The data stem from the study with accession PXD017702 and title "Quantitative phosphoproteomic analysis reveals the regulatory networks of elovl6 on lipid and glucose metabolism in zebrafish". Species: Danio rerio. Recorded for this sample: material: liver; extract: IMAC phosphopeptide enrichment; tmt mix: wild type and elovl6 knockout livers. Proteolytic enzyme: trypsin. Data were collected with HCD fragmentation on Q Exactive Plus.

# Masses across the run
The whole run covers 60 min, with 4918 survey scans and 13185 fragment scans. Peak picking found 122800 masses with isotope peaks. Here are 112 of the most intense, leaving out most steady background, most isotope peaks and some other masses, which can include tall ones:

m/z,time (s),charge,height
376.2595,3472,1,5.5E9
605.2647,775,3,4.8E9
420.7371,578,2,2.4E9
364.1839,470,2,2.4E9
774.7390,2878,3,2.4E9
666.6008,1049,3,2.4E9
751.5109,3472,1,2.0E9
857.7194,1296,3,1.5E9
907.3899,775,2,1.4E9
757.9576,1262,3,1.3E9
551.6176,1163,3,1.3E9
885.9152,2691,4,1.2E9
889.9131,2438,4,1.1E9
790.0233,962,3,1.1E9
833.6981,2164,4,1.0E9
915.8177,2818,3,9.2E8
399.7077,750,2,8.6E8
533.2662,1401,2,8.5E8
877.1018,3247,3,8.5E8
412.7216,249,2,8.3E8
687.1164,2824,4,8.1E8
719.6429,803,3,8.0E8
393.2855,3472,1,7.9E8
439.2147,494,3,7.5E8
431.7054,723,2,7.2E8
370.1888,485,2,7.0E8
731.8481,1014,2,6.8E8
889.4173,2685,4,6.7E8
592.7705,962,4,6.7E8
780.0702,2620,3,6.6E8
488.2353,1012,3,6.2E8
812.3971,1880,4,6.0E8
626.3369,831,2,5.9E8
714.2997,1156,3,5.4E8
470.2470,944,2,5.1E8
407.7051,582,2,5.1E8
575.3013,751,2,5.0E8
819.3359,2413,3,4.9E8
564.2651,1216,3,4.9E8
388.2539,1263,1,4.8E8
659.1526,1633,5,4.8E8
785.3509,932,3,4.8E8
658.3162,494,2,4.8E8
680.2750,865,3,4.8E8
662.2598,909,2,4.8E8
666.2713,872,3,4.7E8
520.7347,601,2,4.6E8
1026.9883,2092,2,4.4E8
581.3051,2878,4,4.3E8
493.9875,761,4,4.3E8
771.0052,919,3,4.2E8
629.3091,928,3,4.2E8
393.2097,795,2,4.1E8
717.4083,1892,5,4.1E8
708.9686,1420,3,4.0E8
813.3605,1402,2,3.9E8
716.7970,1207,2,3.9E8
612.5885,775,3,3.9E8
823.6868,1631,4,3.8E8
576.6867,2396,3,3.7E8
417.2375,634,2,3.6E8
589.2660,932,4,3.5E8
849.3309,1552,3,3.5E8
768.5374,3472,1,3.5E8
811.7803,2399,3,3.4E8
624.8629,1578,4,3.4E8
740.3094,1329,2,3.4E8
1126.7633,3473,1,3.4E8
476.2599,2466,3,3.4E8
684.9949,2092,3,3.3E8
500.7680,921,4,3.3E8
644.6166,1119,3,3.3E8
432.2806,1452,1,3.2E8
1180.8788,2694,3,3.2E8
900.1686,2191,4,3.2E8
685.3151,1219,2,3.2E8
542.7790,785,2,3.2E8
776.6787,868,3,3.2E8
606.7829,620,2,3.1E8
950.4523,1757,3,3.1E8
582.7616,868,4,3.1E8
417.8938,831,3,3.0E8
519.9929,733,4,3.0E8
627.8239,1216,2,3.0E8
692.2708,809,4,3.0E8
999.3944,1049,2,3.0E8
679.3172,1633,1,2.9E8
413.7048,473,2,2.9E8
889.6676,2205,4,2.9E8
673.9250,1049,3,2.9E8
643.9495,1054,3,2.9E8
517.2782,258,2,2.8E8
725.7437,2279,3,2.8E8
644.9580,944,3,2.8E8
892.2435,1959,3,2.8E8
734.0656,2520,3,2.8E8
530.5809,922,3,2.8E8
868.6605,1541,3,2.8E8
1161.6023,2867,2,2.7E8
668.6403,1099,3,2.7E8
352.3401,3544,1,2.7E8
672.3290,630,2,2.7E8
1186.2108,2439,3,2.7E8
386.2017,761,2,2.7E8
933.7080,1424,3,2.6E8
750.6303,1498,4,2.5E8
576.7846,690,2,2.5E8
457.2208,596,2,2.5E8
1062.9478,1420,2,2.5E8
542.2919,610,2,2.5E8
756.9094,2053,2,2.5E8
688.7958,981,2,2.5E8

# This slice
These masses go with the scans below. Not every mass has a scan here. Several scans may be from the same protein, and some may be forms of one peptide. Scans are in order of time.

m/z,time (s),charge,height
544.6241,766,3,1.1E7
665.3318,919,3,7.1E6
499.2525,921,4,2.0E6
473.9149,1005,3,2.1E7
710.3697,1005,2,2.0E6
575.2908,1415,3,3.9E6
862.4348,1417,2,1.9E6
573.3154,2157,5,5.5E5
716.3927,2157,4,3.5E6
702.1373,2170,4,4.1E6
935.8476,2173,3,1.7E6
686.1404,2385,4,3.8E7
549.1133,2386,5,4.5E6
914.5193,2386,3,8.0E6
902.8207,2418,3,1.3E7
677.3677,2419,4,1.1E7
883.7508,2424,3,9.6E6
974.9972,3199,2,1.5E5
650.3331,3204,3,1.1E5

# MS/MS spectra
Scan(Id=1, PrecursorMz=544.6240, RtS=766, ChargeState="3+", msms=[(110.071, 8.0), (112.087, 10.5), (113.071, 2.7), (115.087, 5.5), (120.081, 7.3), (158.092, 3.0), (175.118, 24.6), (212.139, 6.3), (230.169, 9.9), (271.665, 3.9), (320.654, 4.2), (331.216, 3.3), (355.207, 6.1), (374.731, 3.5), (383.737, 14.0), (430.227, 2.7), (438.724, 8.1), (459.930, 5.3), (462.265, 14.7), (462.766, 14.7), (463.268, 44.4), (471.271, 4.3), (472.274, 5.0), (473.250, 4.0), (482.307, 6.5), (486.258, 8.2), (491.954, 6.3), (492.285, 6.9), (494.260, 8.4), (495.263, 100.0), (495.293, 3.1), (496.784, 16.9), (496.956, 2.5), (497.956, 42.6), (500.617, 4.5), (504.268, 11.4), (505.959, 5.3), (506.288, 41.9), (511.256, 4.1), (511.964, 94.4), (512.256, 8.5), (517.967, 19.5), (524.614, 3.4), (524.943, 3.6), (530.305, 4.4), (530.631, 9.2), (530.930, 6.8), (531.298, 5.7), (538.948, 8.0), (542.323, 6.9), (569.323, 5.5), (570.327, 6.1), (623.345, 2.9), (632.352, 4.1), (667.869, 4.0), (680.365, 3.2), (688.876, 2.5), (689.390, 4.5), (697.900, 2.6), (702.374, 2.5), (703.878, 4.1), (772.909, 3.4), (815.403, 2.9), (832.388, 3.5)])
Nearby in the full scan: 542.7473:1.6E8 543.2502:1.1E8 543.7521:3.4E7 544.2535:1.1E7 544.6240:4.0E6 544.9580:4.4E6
Peaks accounted for: {"y1": 175.118, "y4": 482.307, "y6²⁺": 383.737, "y8²⁺": 496.784, "b3²⁺": 320.654, "y1-NH3": 158.092, "y9-H3PO4²⁺": 531.298, "b3-H3PO4": 542.323, "b3-H3PO4²⁺": 271.665, "precursor-H3PO4³⁺": 511.964, "precursor-NH3³⁺": 538.948, "immonium R-NH3": 112.087, "intact tag": 230.169}
Peptide call: (+229.16)-SRS(+79.97)PEQRPLPR (highly likely)
Protein: Axin-2 (axin2, P57095)

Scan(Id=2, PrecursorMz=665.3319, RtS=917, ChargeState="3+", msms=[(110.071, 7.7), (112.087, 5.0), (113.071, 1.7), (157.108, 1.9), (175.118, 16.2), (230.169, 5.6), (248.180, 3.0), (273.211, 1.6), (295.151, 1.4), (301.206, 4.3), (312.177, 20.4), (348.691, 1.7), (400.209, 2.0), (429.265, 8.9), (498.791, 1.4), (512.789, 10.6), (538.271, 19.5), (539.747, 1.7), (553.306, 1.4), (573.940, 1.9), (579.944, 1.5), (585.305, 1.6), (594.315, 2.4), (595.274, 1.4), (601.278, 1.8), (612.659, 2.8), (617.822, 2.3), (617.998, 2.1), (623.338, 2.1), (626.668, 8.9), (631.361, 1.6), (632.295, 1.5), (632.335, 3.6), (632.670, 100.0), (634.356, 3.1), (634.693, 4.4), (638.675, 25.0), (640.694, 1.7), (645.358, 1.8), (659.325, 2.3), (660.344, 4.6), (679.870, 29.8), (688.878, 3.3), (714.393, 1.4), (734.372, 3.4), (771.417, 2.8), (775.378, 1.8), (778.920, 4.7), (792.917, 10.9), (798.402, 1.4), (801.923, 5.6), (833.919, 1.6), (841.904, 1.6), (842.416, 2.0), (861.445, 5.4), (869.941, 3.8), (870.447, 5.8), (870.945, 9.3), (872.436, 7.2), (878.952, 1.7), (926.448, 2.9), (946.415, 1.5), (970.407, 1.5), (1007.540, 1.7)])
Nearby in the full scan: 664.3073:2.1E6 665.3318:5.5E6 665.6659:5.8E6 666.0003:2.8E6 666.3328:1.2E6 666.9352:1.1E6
Peaks accounted for: {"y1": 175.118, "y2": 312.177, "y4": 538.271, "y8": 970.407, "b1": 301.206, "b2": 429.265, "b5": 714.393, "b6": 771.417, "b8²⁺": 512.789, "b11²⁺": 645.358, "b14²⁺": 841.904, "y1-H2O": 157.108, "y2-NH3": 295.151, "y7-H3PO4": 775.378, "y8-H3PO4": 872.436, "y14-H3PO4²⁺": 734.372, "y15-H3PO4²⁺": 798.402, "b8-NH3": 1007.540, "b12-H3PO4²⁺": 679.870, "b14-H3PO4²⁺": 792.917, "b15-H3PO4²⁺": 861.445, "a1": 273.211, "precursor-H3PO4³⁺": 632.670, "precursor-H2O³⁺": 659.325, "immonium H": 110.071, "immonium R-NH3": 112.087, "intact tag": 230.169}
Peptide call: (+229.16)-AQPTSGPRPPAS(+79.97)PEHR (almost certain)
Protein: Proline and serine-rich protein 2 (proser2, A0A8M1RQW5)

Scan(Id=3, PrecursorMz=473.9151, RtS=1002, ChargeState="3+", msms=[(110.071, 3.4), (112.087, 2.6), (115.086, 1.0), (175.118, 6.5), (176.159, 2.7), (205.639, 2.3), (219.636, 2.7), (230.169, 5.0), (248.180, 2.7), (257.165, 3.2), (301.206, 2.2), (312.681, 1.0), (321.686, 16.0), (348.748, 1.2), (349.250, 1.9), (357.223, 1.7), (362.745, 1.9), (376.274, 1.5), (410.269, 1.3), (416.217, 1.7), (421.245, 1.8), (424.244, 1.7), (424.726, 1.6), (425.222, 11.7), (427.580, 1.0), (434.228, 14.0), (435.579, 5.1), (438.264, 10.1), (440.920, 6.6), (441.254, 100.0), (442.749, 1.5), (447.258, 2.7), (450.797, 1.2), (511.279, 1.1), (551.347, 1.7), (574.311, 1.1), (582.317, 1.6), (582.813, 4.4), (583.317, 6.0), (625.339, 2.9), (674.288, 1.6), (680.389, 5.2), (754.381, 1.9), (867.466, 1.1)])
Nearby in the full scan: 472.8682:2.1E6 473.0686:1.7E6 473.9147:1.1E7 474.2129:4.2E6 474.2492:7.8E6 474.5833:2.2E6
Peaks accounted for: {"y1": 175.118, "b1": 301.206, "b2": 438.264, "b2²⁺": 219.636, "b3": 551.347, "b4": 680.389, "y3-H3PO4": 357.223, "y4-H3PO4²⁺": 257.165, "y5-H3PO4²⁺": 321.686, "y7-H3PO4²⁺": 442.749, "y8-H3PO4²⁺": 511.279, "a2": 410.269, "precursor-H3PO4³⁺": 441.254, "immonium H": 110.071, "immonium R-NH3": 112.087, "intact tag": 230.169}
Peptide call: (+229.16)-AHLEERLS(+79.97)R (almost certain)
Protein: Ankyrin repeat domain-containing protein SOWAHD (sowahd, A0A8M9QL15)

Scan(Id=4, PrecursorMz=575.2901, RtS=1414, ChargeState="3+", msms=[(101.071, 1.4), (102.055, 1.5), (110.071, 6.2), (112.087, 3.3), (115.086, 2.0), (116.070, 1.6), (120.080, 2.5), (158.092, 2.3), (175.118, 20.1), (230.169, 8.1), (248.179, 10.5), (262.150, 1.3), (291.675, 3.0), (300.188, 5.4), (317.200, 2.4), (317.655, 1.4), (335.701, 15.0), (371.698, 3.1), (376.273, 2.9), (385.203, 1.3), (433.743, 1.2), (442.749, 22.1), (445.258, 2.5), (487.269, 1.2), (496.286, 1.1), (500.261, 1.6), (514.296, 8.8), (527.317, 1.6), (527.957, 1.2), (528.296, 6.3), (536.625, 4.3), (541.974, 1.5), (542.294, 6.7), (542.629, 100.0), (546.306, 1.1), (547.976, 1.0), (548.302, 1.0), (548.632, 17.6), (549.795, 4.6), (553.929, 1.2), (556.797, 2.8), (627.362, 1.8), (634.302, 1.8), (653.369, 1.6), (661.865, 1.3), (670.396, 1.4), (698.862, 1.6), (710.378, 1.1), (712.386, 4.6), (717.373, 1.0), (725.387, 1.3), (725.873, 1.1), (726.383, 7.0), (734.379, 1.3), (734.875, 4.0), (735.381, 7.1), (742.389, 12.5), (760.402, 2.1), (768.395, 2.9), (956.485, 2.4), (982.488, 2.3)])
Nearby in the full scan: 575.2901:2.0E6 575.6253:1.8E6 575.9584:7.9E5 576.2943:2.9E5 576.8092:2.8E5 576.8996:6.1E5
Peaks accounted for: {"y1": 175.118, "y4": 514.296, "y5": 670.396, "y5²⁺": 335.701, "y7²⁺": 442.749, "y8²⁺": 500.261, "y9²⁺": 549.795, "b1": 317.200, "b2": 445.258, "y1-NH3": 158.092, "y4-H2O": 496.286, "y5-NH3": 653.369, "y6-NH3": 768.395, "y7-H2O²⁺": 433.743, "y8-NH3": 982.488, "b3-H3PO4": 528.296, "b4-H3PO4": 627.362, "b5-H3PO4": 742.389, "b7-H3PO4": 956.485, "b8-H3PO4²⁺": 556.797, "b10-H3PO4²⁺": 661.865, "b11-H3PO4²⁺": 726.383, "precursor-H3PO4³⁺": 542.629, "immonium Q": 101.071, "immonium E": 102.055, "immonium R-NH3": 112.087, "intact tag": 230.169}
Peptide call: (+229.16)-SQT(+79.97)VDVDRPLER (almost certain)
Protein: GRAM domain-containing protein 2B (si:zfos-943e10.1, A0AC58IF64)

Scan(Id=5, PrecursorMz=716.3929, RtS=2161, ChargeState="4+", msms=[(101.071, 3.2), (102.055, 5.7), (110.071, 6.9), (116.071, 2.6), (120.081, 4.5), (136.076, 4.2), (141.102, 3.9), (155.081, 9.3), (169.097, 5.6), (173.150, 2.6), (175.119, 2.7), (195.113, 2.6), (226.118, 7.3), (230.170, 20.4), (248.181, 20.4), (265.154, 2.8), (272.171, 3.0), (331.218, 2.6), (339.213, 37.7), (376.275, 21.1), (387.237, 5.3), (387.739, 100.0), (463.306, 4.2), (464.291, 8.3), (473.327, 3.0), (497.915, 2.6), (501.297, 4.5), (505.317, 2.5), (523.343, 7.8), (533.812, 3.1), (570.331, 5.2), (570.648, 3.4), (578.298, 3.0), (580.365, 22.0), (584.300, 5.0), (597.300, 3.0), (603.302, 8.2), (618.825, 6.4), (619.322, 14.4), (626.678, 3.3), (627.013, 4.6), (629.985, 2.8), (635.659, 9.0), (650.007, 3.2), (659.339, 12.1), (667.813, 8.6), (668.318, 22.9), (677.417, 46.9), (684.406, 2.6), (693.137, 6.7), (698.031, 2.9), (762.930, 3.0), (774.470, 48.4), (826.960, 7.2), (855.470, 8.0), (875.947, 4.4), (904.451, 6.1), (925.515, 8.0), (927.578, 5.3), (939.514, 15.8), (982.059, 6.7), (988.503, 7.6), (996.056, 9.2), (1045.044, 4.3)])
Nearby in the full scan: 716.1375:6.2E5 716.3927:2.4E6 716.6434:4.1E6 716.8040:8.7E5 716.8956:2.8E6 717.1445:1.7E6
Peaks accounted for: {"y1": 376.275, "y2": 523.343, "y3": 580.365, "y4": 677.417, "y4²⁺": 339.213, "y5": 774.470, "y5²⁺": 387.739, "b2": 501.297, "b6²⁺": 619.322, "b11²⁺": 875.947, "b11³⁺": 584.300, "b12²⁺": 904.451, "b12³⁺": 603.302, "b13³⁺": 635.659, "b14²⁺": 988.503, "b14³⁺": 659.339, "b15²⁺": 1045.044, "b4-H3PO4": 927.578, "b4-H3PO4²⁺": 464.291, "b6-H3PO4²⁺": 570.331, "b10-H3PO4²⁺": 762.930, "b11-H3PO4²⁺": 826.960, "b12-H3PO4²⁺": 855.470, "b14-H3PO4²⁺": 939.514, "b15-H3PO4²⁺": 996.056, "internal PA-CO": 141.102, "internal GP": 155.081, "internal PA": 169.097, "internal PP": 195.113, "internal GPA": 226.118, "immonium Q": 101.071, "immonium F": 120.081, "intact tag": 230.170}
Peptide call: (+229.16)-RDK(+229.16)S(+79.97)PDGQSLQGPALPPGFK(+229.16) (almost certain)
Protein: GPALPP motifs-containing protein 1 (gpalpp1, Q6DBU2)

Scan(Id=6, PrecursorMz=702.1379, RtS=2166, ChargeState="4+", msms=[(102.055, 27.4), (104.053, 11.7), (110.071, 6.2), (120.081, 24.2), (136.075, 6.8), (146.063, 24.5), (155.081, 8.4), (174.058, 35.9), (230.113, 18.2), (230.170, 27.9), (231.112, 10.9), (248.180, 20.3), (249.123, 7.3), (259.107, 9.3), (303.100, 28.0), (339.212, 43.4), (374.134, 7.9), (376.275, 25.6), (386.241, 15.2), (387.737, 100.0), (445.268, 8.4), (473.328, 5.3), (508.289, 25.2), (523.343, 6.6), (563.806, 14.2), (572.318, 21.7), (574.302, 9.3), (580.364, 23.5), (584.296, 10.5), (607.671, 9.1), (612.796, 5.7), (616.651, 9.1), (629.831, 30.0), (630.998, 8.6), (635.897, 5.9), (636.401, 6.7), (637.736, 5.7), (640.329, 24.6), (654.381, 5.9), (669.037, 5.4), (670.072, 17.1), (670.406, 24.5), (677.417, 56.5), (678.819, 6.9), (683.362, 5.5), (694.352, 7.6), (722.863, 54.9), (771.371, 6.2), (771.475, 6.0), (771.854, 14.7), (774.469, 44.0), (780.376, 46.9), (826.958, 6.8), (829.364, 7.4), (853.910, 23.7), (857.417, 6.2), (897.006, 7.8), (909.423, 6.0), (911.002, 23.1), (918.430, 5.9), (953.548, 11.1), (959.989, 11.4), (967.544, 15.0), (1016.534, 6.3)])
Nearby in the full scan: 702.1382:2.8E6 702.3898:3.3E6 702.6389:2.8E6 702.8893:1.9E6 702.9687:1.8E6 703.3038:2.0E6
Peaks accounted for: {"y1": 376.275, "y2": 523.343, "y3": 580.364, "y4": 677.417, "y4²⁺": 339.212, "y5": 774.469, "y5²⁺": 387.737, "b11³⁺": 584.296, "b12³⁺": 616.651, "b13²⁺": 959.989, "b13³⁺": 640.329, "b14²⁺": 1016.534, "b3-H3PO4": 771.475, "b3-H3PO4²⁺": 386.241, "b11-H3PO4²⁺": 826.958, "b13-H3PO4²⁺": 911.002, "b14-H3PO4²⁺": 967.544, "internal GP": 155.081, "immonium F": 120.081, "intact tag": 230.170}
Peptide call: (+229.16)-DK(+229.16)S(+79.97)PDRQSLQGPALPPGFK(+229.16) (almost certain)
Protein: a variant or close relative of GPALPP motifs-containing protein 1 (gpalpp1, Q6DBU2)

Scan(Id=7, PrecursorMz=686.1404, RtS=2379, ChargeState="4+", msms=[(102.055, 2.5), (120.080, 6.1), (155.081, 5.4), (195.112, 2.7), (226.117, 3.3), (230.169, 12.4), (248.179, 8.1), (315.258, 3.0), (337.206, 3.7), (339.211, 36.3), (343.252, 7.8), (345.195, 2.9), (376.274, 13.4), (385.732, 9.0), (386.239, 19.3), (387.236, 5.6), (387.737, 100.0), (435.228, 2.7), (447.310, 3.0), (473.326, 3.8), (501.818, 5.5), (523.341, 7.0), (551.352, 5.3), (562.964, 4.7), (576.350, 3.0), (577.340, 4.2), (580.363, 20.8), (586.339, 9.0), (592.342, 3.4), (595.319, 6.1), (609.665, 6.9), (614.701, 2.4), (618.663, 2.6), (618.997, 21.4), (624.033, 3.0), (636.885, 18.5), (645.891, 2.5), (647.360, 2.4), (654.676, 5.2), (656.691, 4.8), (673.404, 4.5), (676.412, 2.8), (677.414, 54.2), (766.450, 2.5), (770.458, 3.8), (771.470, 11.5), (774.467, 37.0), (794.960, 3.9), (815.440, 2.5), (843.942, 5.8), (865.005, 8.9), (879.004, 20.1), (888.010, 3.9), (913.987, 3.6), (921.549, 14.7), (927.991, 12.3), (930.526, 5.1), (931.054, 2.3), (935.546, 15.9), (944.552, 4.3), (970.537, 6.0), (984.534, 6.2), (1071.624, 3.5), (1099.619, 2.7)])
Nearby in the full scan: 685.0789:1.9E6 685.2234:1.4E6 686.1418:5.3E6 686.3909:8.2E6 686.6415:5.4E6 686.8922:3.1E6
Peaks accounted for: {"y1": 376.274, "y2": 523.341, "y3": 580.363, "y4": 677.414, "y4²⁺": 339.211, "y5": 774.467, "y5²⁺": 387.737, "b1": 345.195, "b3²⁺": 435.228, "b10²⁺": 815.440, "b11²⁺": 843.942, "b11³⁺": 562.964, "b12³⁺": 595.319, "b13²⁺": 927.991, "b13³⁺": 618.997, "b14²⁺": 984.534, "b14³⁺": 656.691, "b3-H3PO4": 771.470, "b3-H3PO4²⁺": 386.239, "b6-H3PO4²⁺": 577.340, "b10-H3PO4²⁺": 766.450, "b11-H3PO4²⁺": 794.960, "b13-H3PO4²⁺": 879.004, "b14-H3PO4²⁺": 935.546, "internal GP": 155.081, "internal PP": 195.112, "internal GPA": 226.117, "immonium E": 102.055, "immonium F": 120.080, "intact tag": 230.169}
Peptide call: (+229.16)-DK(+229.16)S(+79.97)PERPPAIGPALPPGFK(+229.16) (almost certain)
Protein: GPALPP motifs-containing protein 1 (gpalpp1, Q6DBU2)

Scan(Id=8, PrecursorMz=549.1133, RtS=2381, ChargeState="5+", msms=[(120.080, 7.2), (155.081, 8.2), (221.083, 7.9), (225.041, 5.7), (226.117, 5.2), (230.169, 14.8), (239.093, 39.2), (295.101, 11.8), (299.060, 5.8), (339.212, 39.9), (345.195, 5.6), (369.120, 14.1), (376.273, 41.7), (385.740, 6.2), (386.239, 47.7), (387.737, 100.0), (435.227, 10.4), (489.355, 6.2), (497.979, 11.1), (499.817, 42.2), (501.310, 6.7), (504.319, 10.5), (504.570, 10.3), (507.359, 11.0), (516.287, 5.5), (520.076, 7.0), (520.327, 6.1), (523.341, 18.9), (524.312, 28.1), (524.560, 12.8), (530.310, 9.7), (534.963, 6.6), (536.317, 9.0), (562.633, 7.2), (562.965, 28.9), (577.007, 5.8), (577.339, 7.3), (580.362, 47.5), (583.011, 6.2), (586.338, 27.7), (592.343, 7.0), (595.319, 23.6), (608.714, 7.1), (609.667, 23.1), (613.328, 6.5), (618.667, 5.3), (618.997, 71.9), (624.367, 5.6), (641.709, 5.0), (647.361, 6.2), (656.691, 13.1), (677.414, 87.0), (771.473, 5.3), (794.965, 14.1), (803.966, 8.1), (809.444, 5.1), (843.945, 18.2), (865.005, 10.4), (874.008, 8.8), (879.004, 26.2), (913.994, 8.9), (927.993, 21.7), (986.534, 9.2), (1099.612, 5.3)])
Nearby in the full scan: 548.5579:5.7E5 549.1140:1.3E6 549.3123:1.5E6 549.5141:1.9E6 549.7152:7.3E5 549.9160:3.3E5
The same neutral mass as scan 7, at another charge and at about the same time. Recurring here: that scan's b13³⁺, b14³⁺, y1, y2, y3, y4, y4²⁺ and y5²⁺.
Peaks accounted for: {"y1": 376.273, "y2": 523.341, "y3": 580.362, "y4": 677.414, "y4²⁺": 339.212, "y5²⁺": 387.737, "b1": 345.195, "b3²⁺": 435.227, "b11²⁺": 843.945, "b11³⁺": 562.965, "b12³⁺": 595.319, "b13²⁺": 927.993, "b13³⁺": 618.997, "b14³⁺": 656.691, "b3-H3PO4": 771.473, "b3-H3PO4²⁺": 386.239, "b6-H3PO4²⁺": 577.339, "b11-H3PO4²⁺": 794.965, "b13-H3PO4²⁺": 879.004, "internal GP": 155.081, "internal GPA": 226.117, "immonium F": 120.080, "intact tag": 230.169}
Peptide call: (+229.16)-DK(+229.16)S(+79.97)PERPPAIGPALPPGFK(+229.16) (almost certain)
Protein: GPALPP motifs-containing protein 1 (gpalpp1, Q6DBU2)

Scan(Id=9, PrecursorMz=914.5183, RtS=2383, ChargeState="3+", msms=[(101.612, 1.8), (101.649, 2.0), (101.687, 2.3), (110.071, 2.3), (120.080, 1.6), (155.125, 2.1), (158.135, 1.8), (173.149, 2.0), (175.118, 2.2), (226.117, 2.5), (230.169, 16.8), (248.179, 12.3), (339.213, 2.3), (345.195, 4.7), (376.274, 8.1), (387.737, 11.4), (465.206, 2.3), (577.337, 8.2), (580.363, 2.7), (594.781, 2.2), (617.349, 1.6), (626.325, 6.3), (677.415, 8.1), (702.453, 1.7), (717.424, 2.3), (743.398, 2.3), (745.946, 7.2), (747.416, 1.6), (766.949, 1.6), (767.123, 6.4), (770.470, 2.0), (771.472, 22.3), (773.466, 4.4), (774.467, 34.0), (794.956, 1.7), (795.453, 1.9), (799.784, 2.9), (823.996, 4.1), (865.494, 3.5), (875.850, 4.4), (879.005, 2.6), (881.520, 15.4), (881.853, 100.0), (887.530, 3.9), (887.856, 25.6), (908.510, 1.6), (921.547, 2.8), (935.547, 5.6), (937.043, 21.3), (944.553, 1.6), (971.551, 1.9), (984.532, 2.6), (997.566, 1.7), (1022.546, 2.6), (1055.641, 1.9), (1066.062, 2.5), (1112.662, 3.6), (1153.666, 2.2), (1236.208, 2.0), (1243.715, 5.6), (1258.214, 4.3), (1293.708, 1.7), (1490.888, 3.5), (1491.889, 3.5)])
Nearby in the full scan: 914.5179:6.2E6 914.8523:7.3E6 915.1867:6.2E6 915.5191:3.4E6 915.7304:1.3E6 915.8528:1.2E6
The same neutral mass as scan 7, in a different charge state and at about the same time. Recurring here: that scan's b1, b14²⁺, y1, y3, y4, y4²⁺, y5 and y5²⁺.
Peaks accounted for: {"y1": 376.274, "y3": 580.363, "y4": 677.415, "y4²⁺": 339.213, "y5": 774.467, "y5²⁺": 387.737, "y8": 1055.641, "y9": 1112.662, "y13": 1490.888, "y13²⁺": 745.946, "y14²⁺": 823.996, "y16²⁺": 937.043, "y18³⁺": 799.784, "b1": 345.195, "b2": 702.453, "b6²⁺": 626.325, "b14²⁺": 984.532, "y17-H3PO4²⁺": 971.551, "b3-H3PO4": 771.472, "b5-H3PO4": 997.566, "b6-H3PO4": 1153.666, "b6-H3PO4²⁺": 577.337, "b11-H3PO4²⁺": 794.956, "b13-H3PO4²⁺": 879.005, "b14-H3PO4²⁺": 935.547, "precursor-H3PO4³⁺": 881.853, "precursor-H2O³⁺": 908.510, "internal GPA": 226.117, "immonium F": 120.080, "intact tag": 230.169, "b11-H3PO4²⁺+i": 795.453, "y13+i": 1491.889}
Peptide call: (+229.16)-DK(+229.16)S(+79.97)PERPPAIGPALPPGFK(+229.16) (almost certain)
Protein: GPALPP motifs-containing protein 1 (gpalpp1, Q6DBU2)

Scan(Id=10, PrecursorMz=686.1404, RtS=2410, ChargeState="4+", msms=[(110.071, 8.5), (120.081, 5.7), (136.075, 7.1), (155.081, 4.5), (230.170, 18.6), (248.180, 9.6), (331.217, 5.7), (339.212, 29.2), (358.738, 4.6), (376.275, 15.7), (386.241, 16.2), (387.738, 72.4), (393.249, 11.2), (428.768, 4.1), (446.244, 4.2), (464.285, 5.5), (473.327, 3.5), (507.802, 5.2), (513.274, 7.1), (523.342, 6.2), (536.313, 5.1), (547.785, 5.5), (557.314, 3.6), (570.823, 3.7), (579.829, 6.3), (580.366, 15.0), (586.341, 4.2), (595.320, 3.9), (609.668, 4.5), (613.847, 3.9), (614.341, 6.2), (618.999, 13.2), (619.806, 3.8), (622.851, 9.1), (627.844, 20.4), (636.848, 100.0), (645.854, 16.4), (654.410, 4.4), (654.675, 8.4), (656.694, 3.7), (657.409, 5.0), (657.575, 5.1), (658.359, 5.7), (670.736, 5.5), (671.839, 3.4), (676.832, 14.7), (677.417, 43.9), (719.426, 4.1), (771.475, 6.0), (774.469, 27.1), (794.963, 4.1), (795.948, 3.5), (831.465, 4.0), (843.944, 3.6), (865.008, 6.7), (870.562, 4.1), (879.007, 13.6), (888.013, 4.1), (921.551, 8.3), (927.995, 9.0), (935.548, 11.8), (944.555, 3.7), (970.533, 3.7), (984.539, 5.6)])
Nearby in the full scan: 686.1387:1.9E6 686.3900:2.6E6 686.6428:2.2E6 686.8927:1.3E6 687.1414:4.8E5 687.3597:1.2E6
Same precursor as scan 7. The peaks in common include that scan's b14³⁺, y1, y2, y3, y4, y4²⁺, y5 and y5²⁺.
Peaks accounted for: {"y1": 376.275, "y2": 523.342, "y3": 580.366, "y4": 677.417, "y4²⁺": 339.212, "y5": 774.469, "y5²⁺": 387.738, "b11²⁺": 843.944, "b12³⁺": 595.320, "b13²⁺": 927.995, "b13³⁺": 618.999, "b14²⁺": 984.539, "b14³⁺": 656.694, "b3-H3PO4": 771.475, "b3-H3PO4²⁺": 386.241, "b11-H3PO4²⁺": 794.963, "b13-H3PO4²⁺": 879.007, "b14-H3PO4²⁺": 935.548, "internal GP": 155.081, "immonium F": 120.081, "intact tag": 230.170}
Peptide call: (+229.16)-DK(+229.16)S(+79.97)PERPPAIGPALPPGFK(+229.16) (almost certain)
Protein: GPALPP motifs-containing protein 1 (gpalpp1, Q6DBU2)

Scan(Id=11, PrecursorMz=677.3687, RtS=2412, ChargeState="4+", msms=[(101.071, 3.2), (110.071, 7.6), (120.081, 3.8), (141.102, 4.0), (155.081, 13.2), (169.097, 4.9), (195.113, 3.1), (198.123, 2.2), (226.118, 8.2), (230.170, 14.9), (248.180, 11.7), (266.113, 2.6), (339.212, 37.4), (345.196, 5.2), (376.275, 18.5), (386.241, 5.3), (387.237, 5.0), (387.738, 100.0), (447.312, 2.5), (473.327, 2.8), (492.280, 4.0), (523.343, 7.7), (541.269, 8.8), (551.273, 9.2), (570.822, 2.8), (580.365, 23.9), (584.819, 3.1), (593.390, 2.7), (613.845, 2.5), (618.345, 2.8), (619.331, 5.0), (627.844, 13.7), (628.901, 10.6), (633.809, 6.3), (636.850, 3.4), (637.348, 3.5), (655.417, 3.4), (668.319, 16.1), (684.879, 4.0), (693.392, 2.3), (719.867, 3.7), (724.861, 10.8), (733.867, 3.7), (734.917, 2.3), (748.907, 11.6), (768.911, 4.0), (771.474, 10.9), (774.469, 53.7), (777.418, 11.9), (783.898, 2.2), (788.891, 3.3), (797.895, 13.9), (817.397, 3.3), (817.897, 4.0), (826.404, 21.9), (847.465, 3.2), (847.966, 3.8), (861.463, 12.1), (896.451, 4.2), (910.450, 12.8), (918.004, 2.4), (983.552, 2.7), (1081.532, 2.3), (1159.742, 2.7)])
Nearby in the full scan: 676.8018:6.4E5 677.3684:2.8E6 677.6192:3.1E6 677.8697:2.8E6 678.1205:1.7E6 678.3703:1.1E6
Against scan 5, the neutral mass is about 156.10 Da lighter. The peaks in common include scan 5's y1, y2, y3, y4²⁺, y5 and y5²⁺. Moved by the same mass, divided by the ion's charge: scan 5's b2 to 345.196 (b1 here), b6²⁺ to 541.269 (b5²⁺ here), b11²⁺ to 797.895 (b10²⁺ here), b12²⁺ to 826.404 (b11²⁺ here), b14²⁺ to 910.450 (b13²⁺ here).
Peaks accounted for: {"y1": 376.275, "y2": 523.343, "y3": 580.365, "y4²⁺": 339.212, "y5": 774.469, "y5²⁺": 387.738, "b1": 345.196, "b5": 1081.532, "b5²⁺": 541.269, "b7²⁺": 633.809, "b9²⁺": 733.867, "b10²⁺": 797.895, "b11²⁺": 826.404, "b13²⁺": 910.450, "b3-H3PO4": 771.474, "b3-H3PO4²⁺": 386.241, "b5-H3PO4": 983.552, "b5-H3PO4²⁺": 492.280, "b7-H3PO4²⁺": 584.819, "b8-H2O²⁺": 668.319, "b9-H3PO4²⁺": 684.879, "b9-H2O²⁺": 724.861, "b10-H3PO4²⁺": 748.907, "b10-H2O²⁺": 788.891, "b11-H3PO4²⁺": 777.418, "b11-H2O²⁺": 817.397, "b11-NH3²⁺": 817.897, "b13-H3PO4²⁺": 861.463, "b14-H3PO4²⁺": 918.004, "internal PA-CO": 141.102, "internal GP": 155.081, "internal PA": 169.097, "internal PP": 195.113, "internal GPA": 226.118, "immonium Q": 101.071, "immonium F": 120.081, "intact tag": 230.170}
Peptide call: (+229.16)-DK(+229.16)S(+79.97)PDGQSLQGPALPPGFK(+229.16) (almost certain)
Protein: GPALPP motifs-containing protein 1 (gpalpp1, Q6DBU2)

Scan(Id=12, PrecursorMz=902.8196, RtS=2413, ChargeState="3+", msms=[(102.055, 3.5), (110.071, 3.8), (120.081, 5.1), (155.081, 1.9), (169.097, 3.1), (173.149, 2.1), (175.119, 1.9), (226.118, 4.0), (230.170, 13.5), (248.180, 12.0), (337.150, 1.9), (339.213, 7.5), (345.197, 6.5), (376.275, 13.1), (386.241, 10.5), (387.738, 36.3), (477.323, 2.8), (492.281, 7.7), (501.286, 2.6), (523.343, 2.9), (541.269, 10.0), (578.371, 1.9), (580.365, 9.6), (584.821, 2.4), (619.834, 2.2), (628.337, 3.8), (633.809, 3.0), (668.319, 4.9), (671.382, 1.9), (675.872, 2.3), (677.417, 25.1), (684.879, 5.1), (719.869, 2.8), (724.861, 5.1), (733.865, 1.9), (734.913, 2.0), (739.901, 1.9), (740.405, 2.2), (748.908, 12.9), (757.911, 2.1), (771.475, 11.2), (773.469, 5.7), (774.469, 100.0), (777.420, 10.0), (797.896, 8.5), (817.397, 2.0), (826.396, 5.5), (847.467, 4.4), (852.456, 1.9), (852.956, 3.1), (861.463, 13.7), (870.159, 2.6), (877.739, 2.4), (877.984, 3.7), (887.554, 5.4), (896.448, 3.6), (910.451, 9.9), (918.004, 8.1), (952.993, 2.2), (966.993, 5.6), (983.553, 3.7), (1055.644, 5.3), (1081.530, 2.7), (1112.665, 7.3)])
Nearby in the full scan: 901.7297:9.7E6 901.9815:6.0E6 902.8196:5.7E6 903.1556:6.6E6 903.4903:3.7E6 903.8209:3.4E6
Same neutral mass as scan 11, in a different charge state and at about the same time. Recurring here: that scan's b10²⁺, b13²⁺, y1, y2, y3, y4²⁺, y5 and y5²⁺.
Peaks accounted for: {"y1": 376.275, "y2": 523.343, "y3": 580.365, "y4": 677.417, "y4²⁺": 339.213, "y5": 774.469, "y5²⁺": 387.738, "y6": 887.554, "y8": 1055.644, "y9": 1112.665, "b1": 345.197, "b5": 1081.530, "b5²⁺": 541.269, "b7²⁺": 633.809, "b9²⁺": 733.865, "b10²⁺": 797.896, "b13²⁺": 910.451, "b14²⁺": 966.993, "b3-H3PO4": 771.475, "b3-H3PO4²⁺": 386.241, "b5-H3PO4": 983.553, "b5-H3PO4²⁺": 492.281, "b7-H3PO4²⁺": 584.821, "b8-H3PO4²⁺": 628.337, "b8-H2O²⁺": 668.319, "b9-H3PO4²⁺": 684.879, "b9-H2O²⁺": 724.861, "b10-H3PO4²⁺": 748.908, "b11-H3PO4²⁺": 777.420, "b11-H2O²⁺": 817.397, "b13-H3PO4²⁺": 861.463, "b14-H3PO4²⁺": 918.004, "precursor-H3PO4³⁺": 870.159, "internal GP": 155.081, "internal PA": 169.097, "internal GPA": 226.118, "immonium F": 120.081, "intact tag": 230.170}
Peptide call: (+229.16)-DK(+229.16)S(+79.97)PDGQSLQGPALPPGFK(+229.16) (almost certain)
Protein: GPALPP motifs-containing protein 1 (gpalpp1, Q6DBU2)

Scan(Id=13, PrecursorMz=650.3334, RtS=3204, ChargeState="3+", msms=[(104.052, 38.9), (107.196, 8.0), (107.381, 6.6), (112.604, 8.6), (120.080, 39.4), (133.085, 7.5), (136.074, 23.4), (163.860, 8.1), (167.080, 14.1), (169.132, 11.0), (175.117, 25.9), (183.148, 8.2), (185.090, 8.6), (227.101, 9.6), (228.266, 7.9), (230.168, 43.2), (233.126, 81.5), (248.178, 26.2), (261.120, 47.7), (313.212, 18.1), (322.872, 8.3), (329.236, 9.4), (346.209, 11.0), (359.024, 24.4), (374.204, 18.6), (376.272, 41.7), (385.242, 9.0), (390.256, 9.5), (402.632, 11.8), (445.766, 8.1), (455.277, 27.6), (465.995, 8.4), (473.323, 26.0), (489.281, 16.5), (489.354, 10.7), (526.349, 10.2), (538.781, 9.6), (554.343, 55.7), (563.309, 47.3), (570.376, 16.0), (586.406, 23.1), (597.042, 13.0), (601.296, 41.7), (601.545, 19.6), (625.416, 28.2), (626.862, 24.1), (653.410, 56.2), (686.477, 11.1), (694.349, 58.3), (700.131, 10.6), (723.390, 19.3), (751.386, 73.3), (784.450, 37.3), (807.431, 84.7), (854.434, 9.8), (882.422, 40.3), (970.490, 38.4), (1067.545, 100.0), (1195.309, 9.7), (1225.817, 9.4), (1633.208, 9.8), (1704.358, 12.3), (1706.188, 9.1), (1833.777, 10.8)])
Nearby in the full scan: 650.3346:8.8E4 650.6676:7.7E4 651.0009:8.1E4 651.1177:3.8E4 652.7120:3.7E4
Peaks accounted for: {"y1": 175.117, "y5": 563.309, "y6": 694.349, "y7": 807.431, "y8": 970.490, "y9": 1067.545, "b1": 329.236, "b5": 751.386, "b6": 882.422, "b3-H3PO4": 455.277, "b4-H3PO4": 554.343, "b5-H3PO4": 653.410, "b6-H3PO4": 784.450, "a5": 723.390, "a6": 854.434, "internal PY-CO": 233.126, "internal PY": 261.120, "internal PYI": 374.204, "immonium M": 104.052, "immonium Y": 136.074, "intact tag": 230.168}
Peptide call: (+229.16)-VGS(+79.97)VVMPYIMSSTLR (almost certain)
Protein: Dedicator of cytokinesis 5 (dock5, A8E1V7)

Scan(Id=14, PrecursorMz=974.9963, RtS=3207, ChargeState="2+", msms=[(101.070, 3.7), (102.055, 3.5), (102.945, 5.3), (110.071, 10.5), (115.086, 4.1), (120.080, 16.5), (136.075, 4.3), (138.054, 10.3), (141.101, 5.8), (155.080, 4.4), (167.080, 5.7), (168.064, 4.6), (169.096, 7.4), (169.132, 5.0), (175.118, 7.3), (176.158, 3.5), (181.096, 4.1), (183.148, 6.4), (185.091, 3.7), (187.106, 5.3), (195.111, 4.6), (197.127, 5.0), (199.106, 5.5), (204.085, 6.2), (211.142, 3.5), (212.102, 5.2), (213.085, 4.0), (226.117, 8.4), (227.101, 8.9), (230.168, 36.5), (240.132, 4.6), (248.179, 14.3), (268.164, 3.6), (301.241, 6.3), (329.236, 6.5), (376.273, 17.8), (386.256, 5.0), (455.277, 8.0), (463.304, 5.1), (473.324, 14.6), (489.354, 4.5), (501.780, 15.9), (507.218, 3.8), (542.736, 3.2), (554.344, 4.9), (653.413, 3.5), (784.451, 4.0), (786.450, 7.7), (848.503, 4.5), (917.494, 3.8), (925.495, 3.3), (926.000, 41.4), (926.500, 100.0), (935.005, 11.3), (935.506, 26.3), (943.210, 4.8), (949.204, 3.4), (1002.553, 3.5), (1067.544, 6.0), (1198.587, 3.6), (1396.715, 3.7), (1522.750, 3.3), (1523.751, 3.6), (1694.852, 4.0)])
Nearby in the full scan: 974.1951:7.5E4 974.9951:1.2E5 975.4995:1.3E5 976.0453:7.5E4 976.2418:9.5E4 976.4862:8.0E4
Same neutral mass as scan 13, in a different charge state and at about the same time. Recurring here: scan 13's b1, y1 and y9.
Peaks accounted for: {"y1": 175.118, "y9": 1067.544, "y10": 1198.587, "y12": 1396.715, "b1": 329.236, "b2": 386.256, "y14-H3PO4": 1522.750, "b3-H3PO4": 455.277, "b4-H3PO4": 554.344, "b5-H3PO4": 653.413, "b6-H3PO4": 784.451, "a1": 301.241, "precursor-H3PO4²⁺": 926.000, "immonium Y": 136.075, "intact tag": 230.168, "y14-H3PO4+i": 1523.751}
Peptide call: (+229.16)-VGS(+79.97)VVMPYIMSSTLR (almost certain)
Protein: Dedicator of cytokinesis 5 (dock5, A8E1V7)

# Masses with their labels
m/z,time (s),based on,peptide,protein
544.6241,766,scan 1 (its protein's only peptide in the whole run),(+229.16)-SRS(+79.97)PEQRPLPR,axin2 (rests on one peptide)
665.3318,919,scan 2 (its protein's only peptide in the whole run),(+229.16)-AQPTSGPRPPAS(+79.97)PEHR,proser2 (rests on one peptide)
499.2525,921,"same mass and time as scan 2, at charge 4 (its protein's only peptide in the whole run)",(+229.16)-AQPTSGPRPPAS(+79.97)PEHR,proser2 (rests on one peptide)
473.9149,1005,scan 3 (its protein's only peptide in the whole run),(+229.16)-AHLEERLS(+79.97)R,sowahd (rests on one peptide)
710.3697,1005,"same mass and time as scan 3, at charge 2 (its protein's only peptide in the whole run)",(+229.16)-AHLEERLS(+79.97)R,sowahd (rests on one peptide)
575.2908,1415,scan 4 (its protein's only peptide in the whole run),(+229.16)-SQT(+79.97)VDVDRPLER,si:zfos-943e10.1 (rests on one peptide)
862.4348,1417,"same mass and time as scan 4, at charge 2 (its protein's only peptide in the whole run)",(+229.16)-SQT(+79.97)VDVDRPLER,si:zfos-943e10.1 (rests on one peptide)
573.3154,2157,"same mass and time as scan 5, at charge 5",(+229.16)-RDK(+229.16)S(+79.97)PDGQSLQGPALPPGFK(+229.16),gpalpp1
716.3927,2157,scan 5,(+229.16)-RDK(+229.16)S(+79.97)PDGQSLQGPALPPGFK(+229.16),gpalpp1
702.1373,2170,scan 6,(+229.16)-DK(+229.16)S(+79.97)PDRQSLQGPALPPGFK(+229.16),a variant or close relative of gpalpp1
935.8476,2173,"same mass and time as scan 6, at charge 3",(+229.16)-DK(+229.16)S(+79.97)PDRQSLQGPALPPGFK(+229.16),a variant or close relative of gpalpp1
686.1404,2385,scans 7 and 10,(+229.16)-DK(+229.16)S(+79.97)PERPPAIGPALPPGFK(+229.16),gpalpp1
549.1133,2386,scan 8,(+229.16)-DK(+229.16)S(+79.97)PERPPAIGPALPPGFK(+229.16),gpalpp1
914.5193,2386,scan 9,(+229.16)-DK(+229.16)S(+79.97)PERPPAIGPALPPGFK(+229.16),gpalpp1
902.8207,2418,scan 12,(+229.16)-DK(+229.16)S(+79.97)PDGQSLQGPALPPGFK(+229.16),gpalpp1
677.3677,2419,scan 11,(+229.16)-DK(+229.16)S(+79.97)PDGQSLQGPALPPGFK(+229.16),gpalpp1
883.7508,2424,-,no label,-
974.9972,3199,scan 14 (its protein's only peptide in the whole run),(+229.16)-VGS(+79.97)VVMPYIMSSTLR,dock5 (rests on one peptide)
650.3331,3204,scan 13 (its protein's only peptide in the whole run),(+229.16)-VGS(+79.97)VVMPYIMSSTLR,dock5 (rests on one peptide)

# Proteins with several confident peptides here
- Scans 5, 6, 7, 8, 9, 10, 11 and 12: 4 peptides of GPALPP motifs-containing protein 1 (gpalpp1, Q6DBU2) or of its close relatives.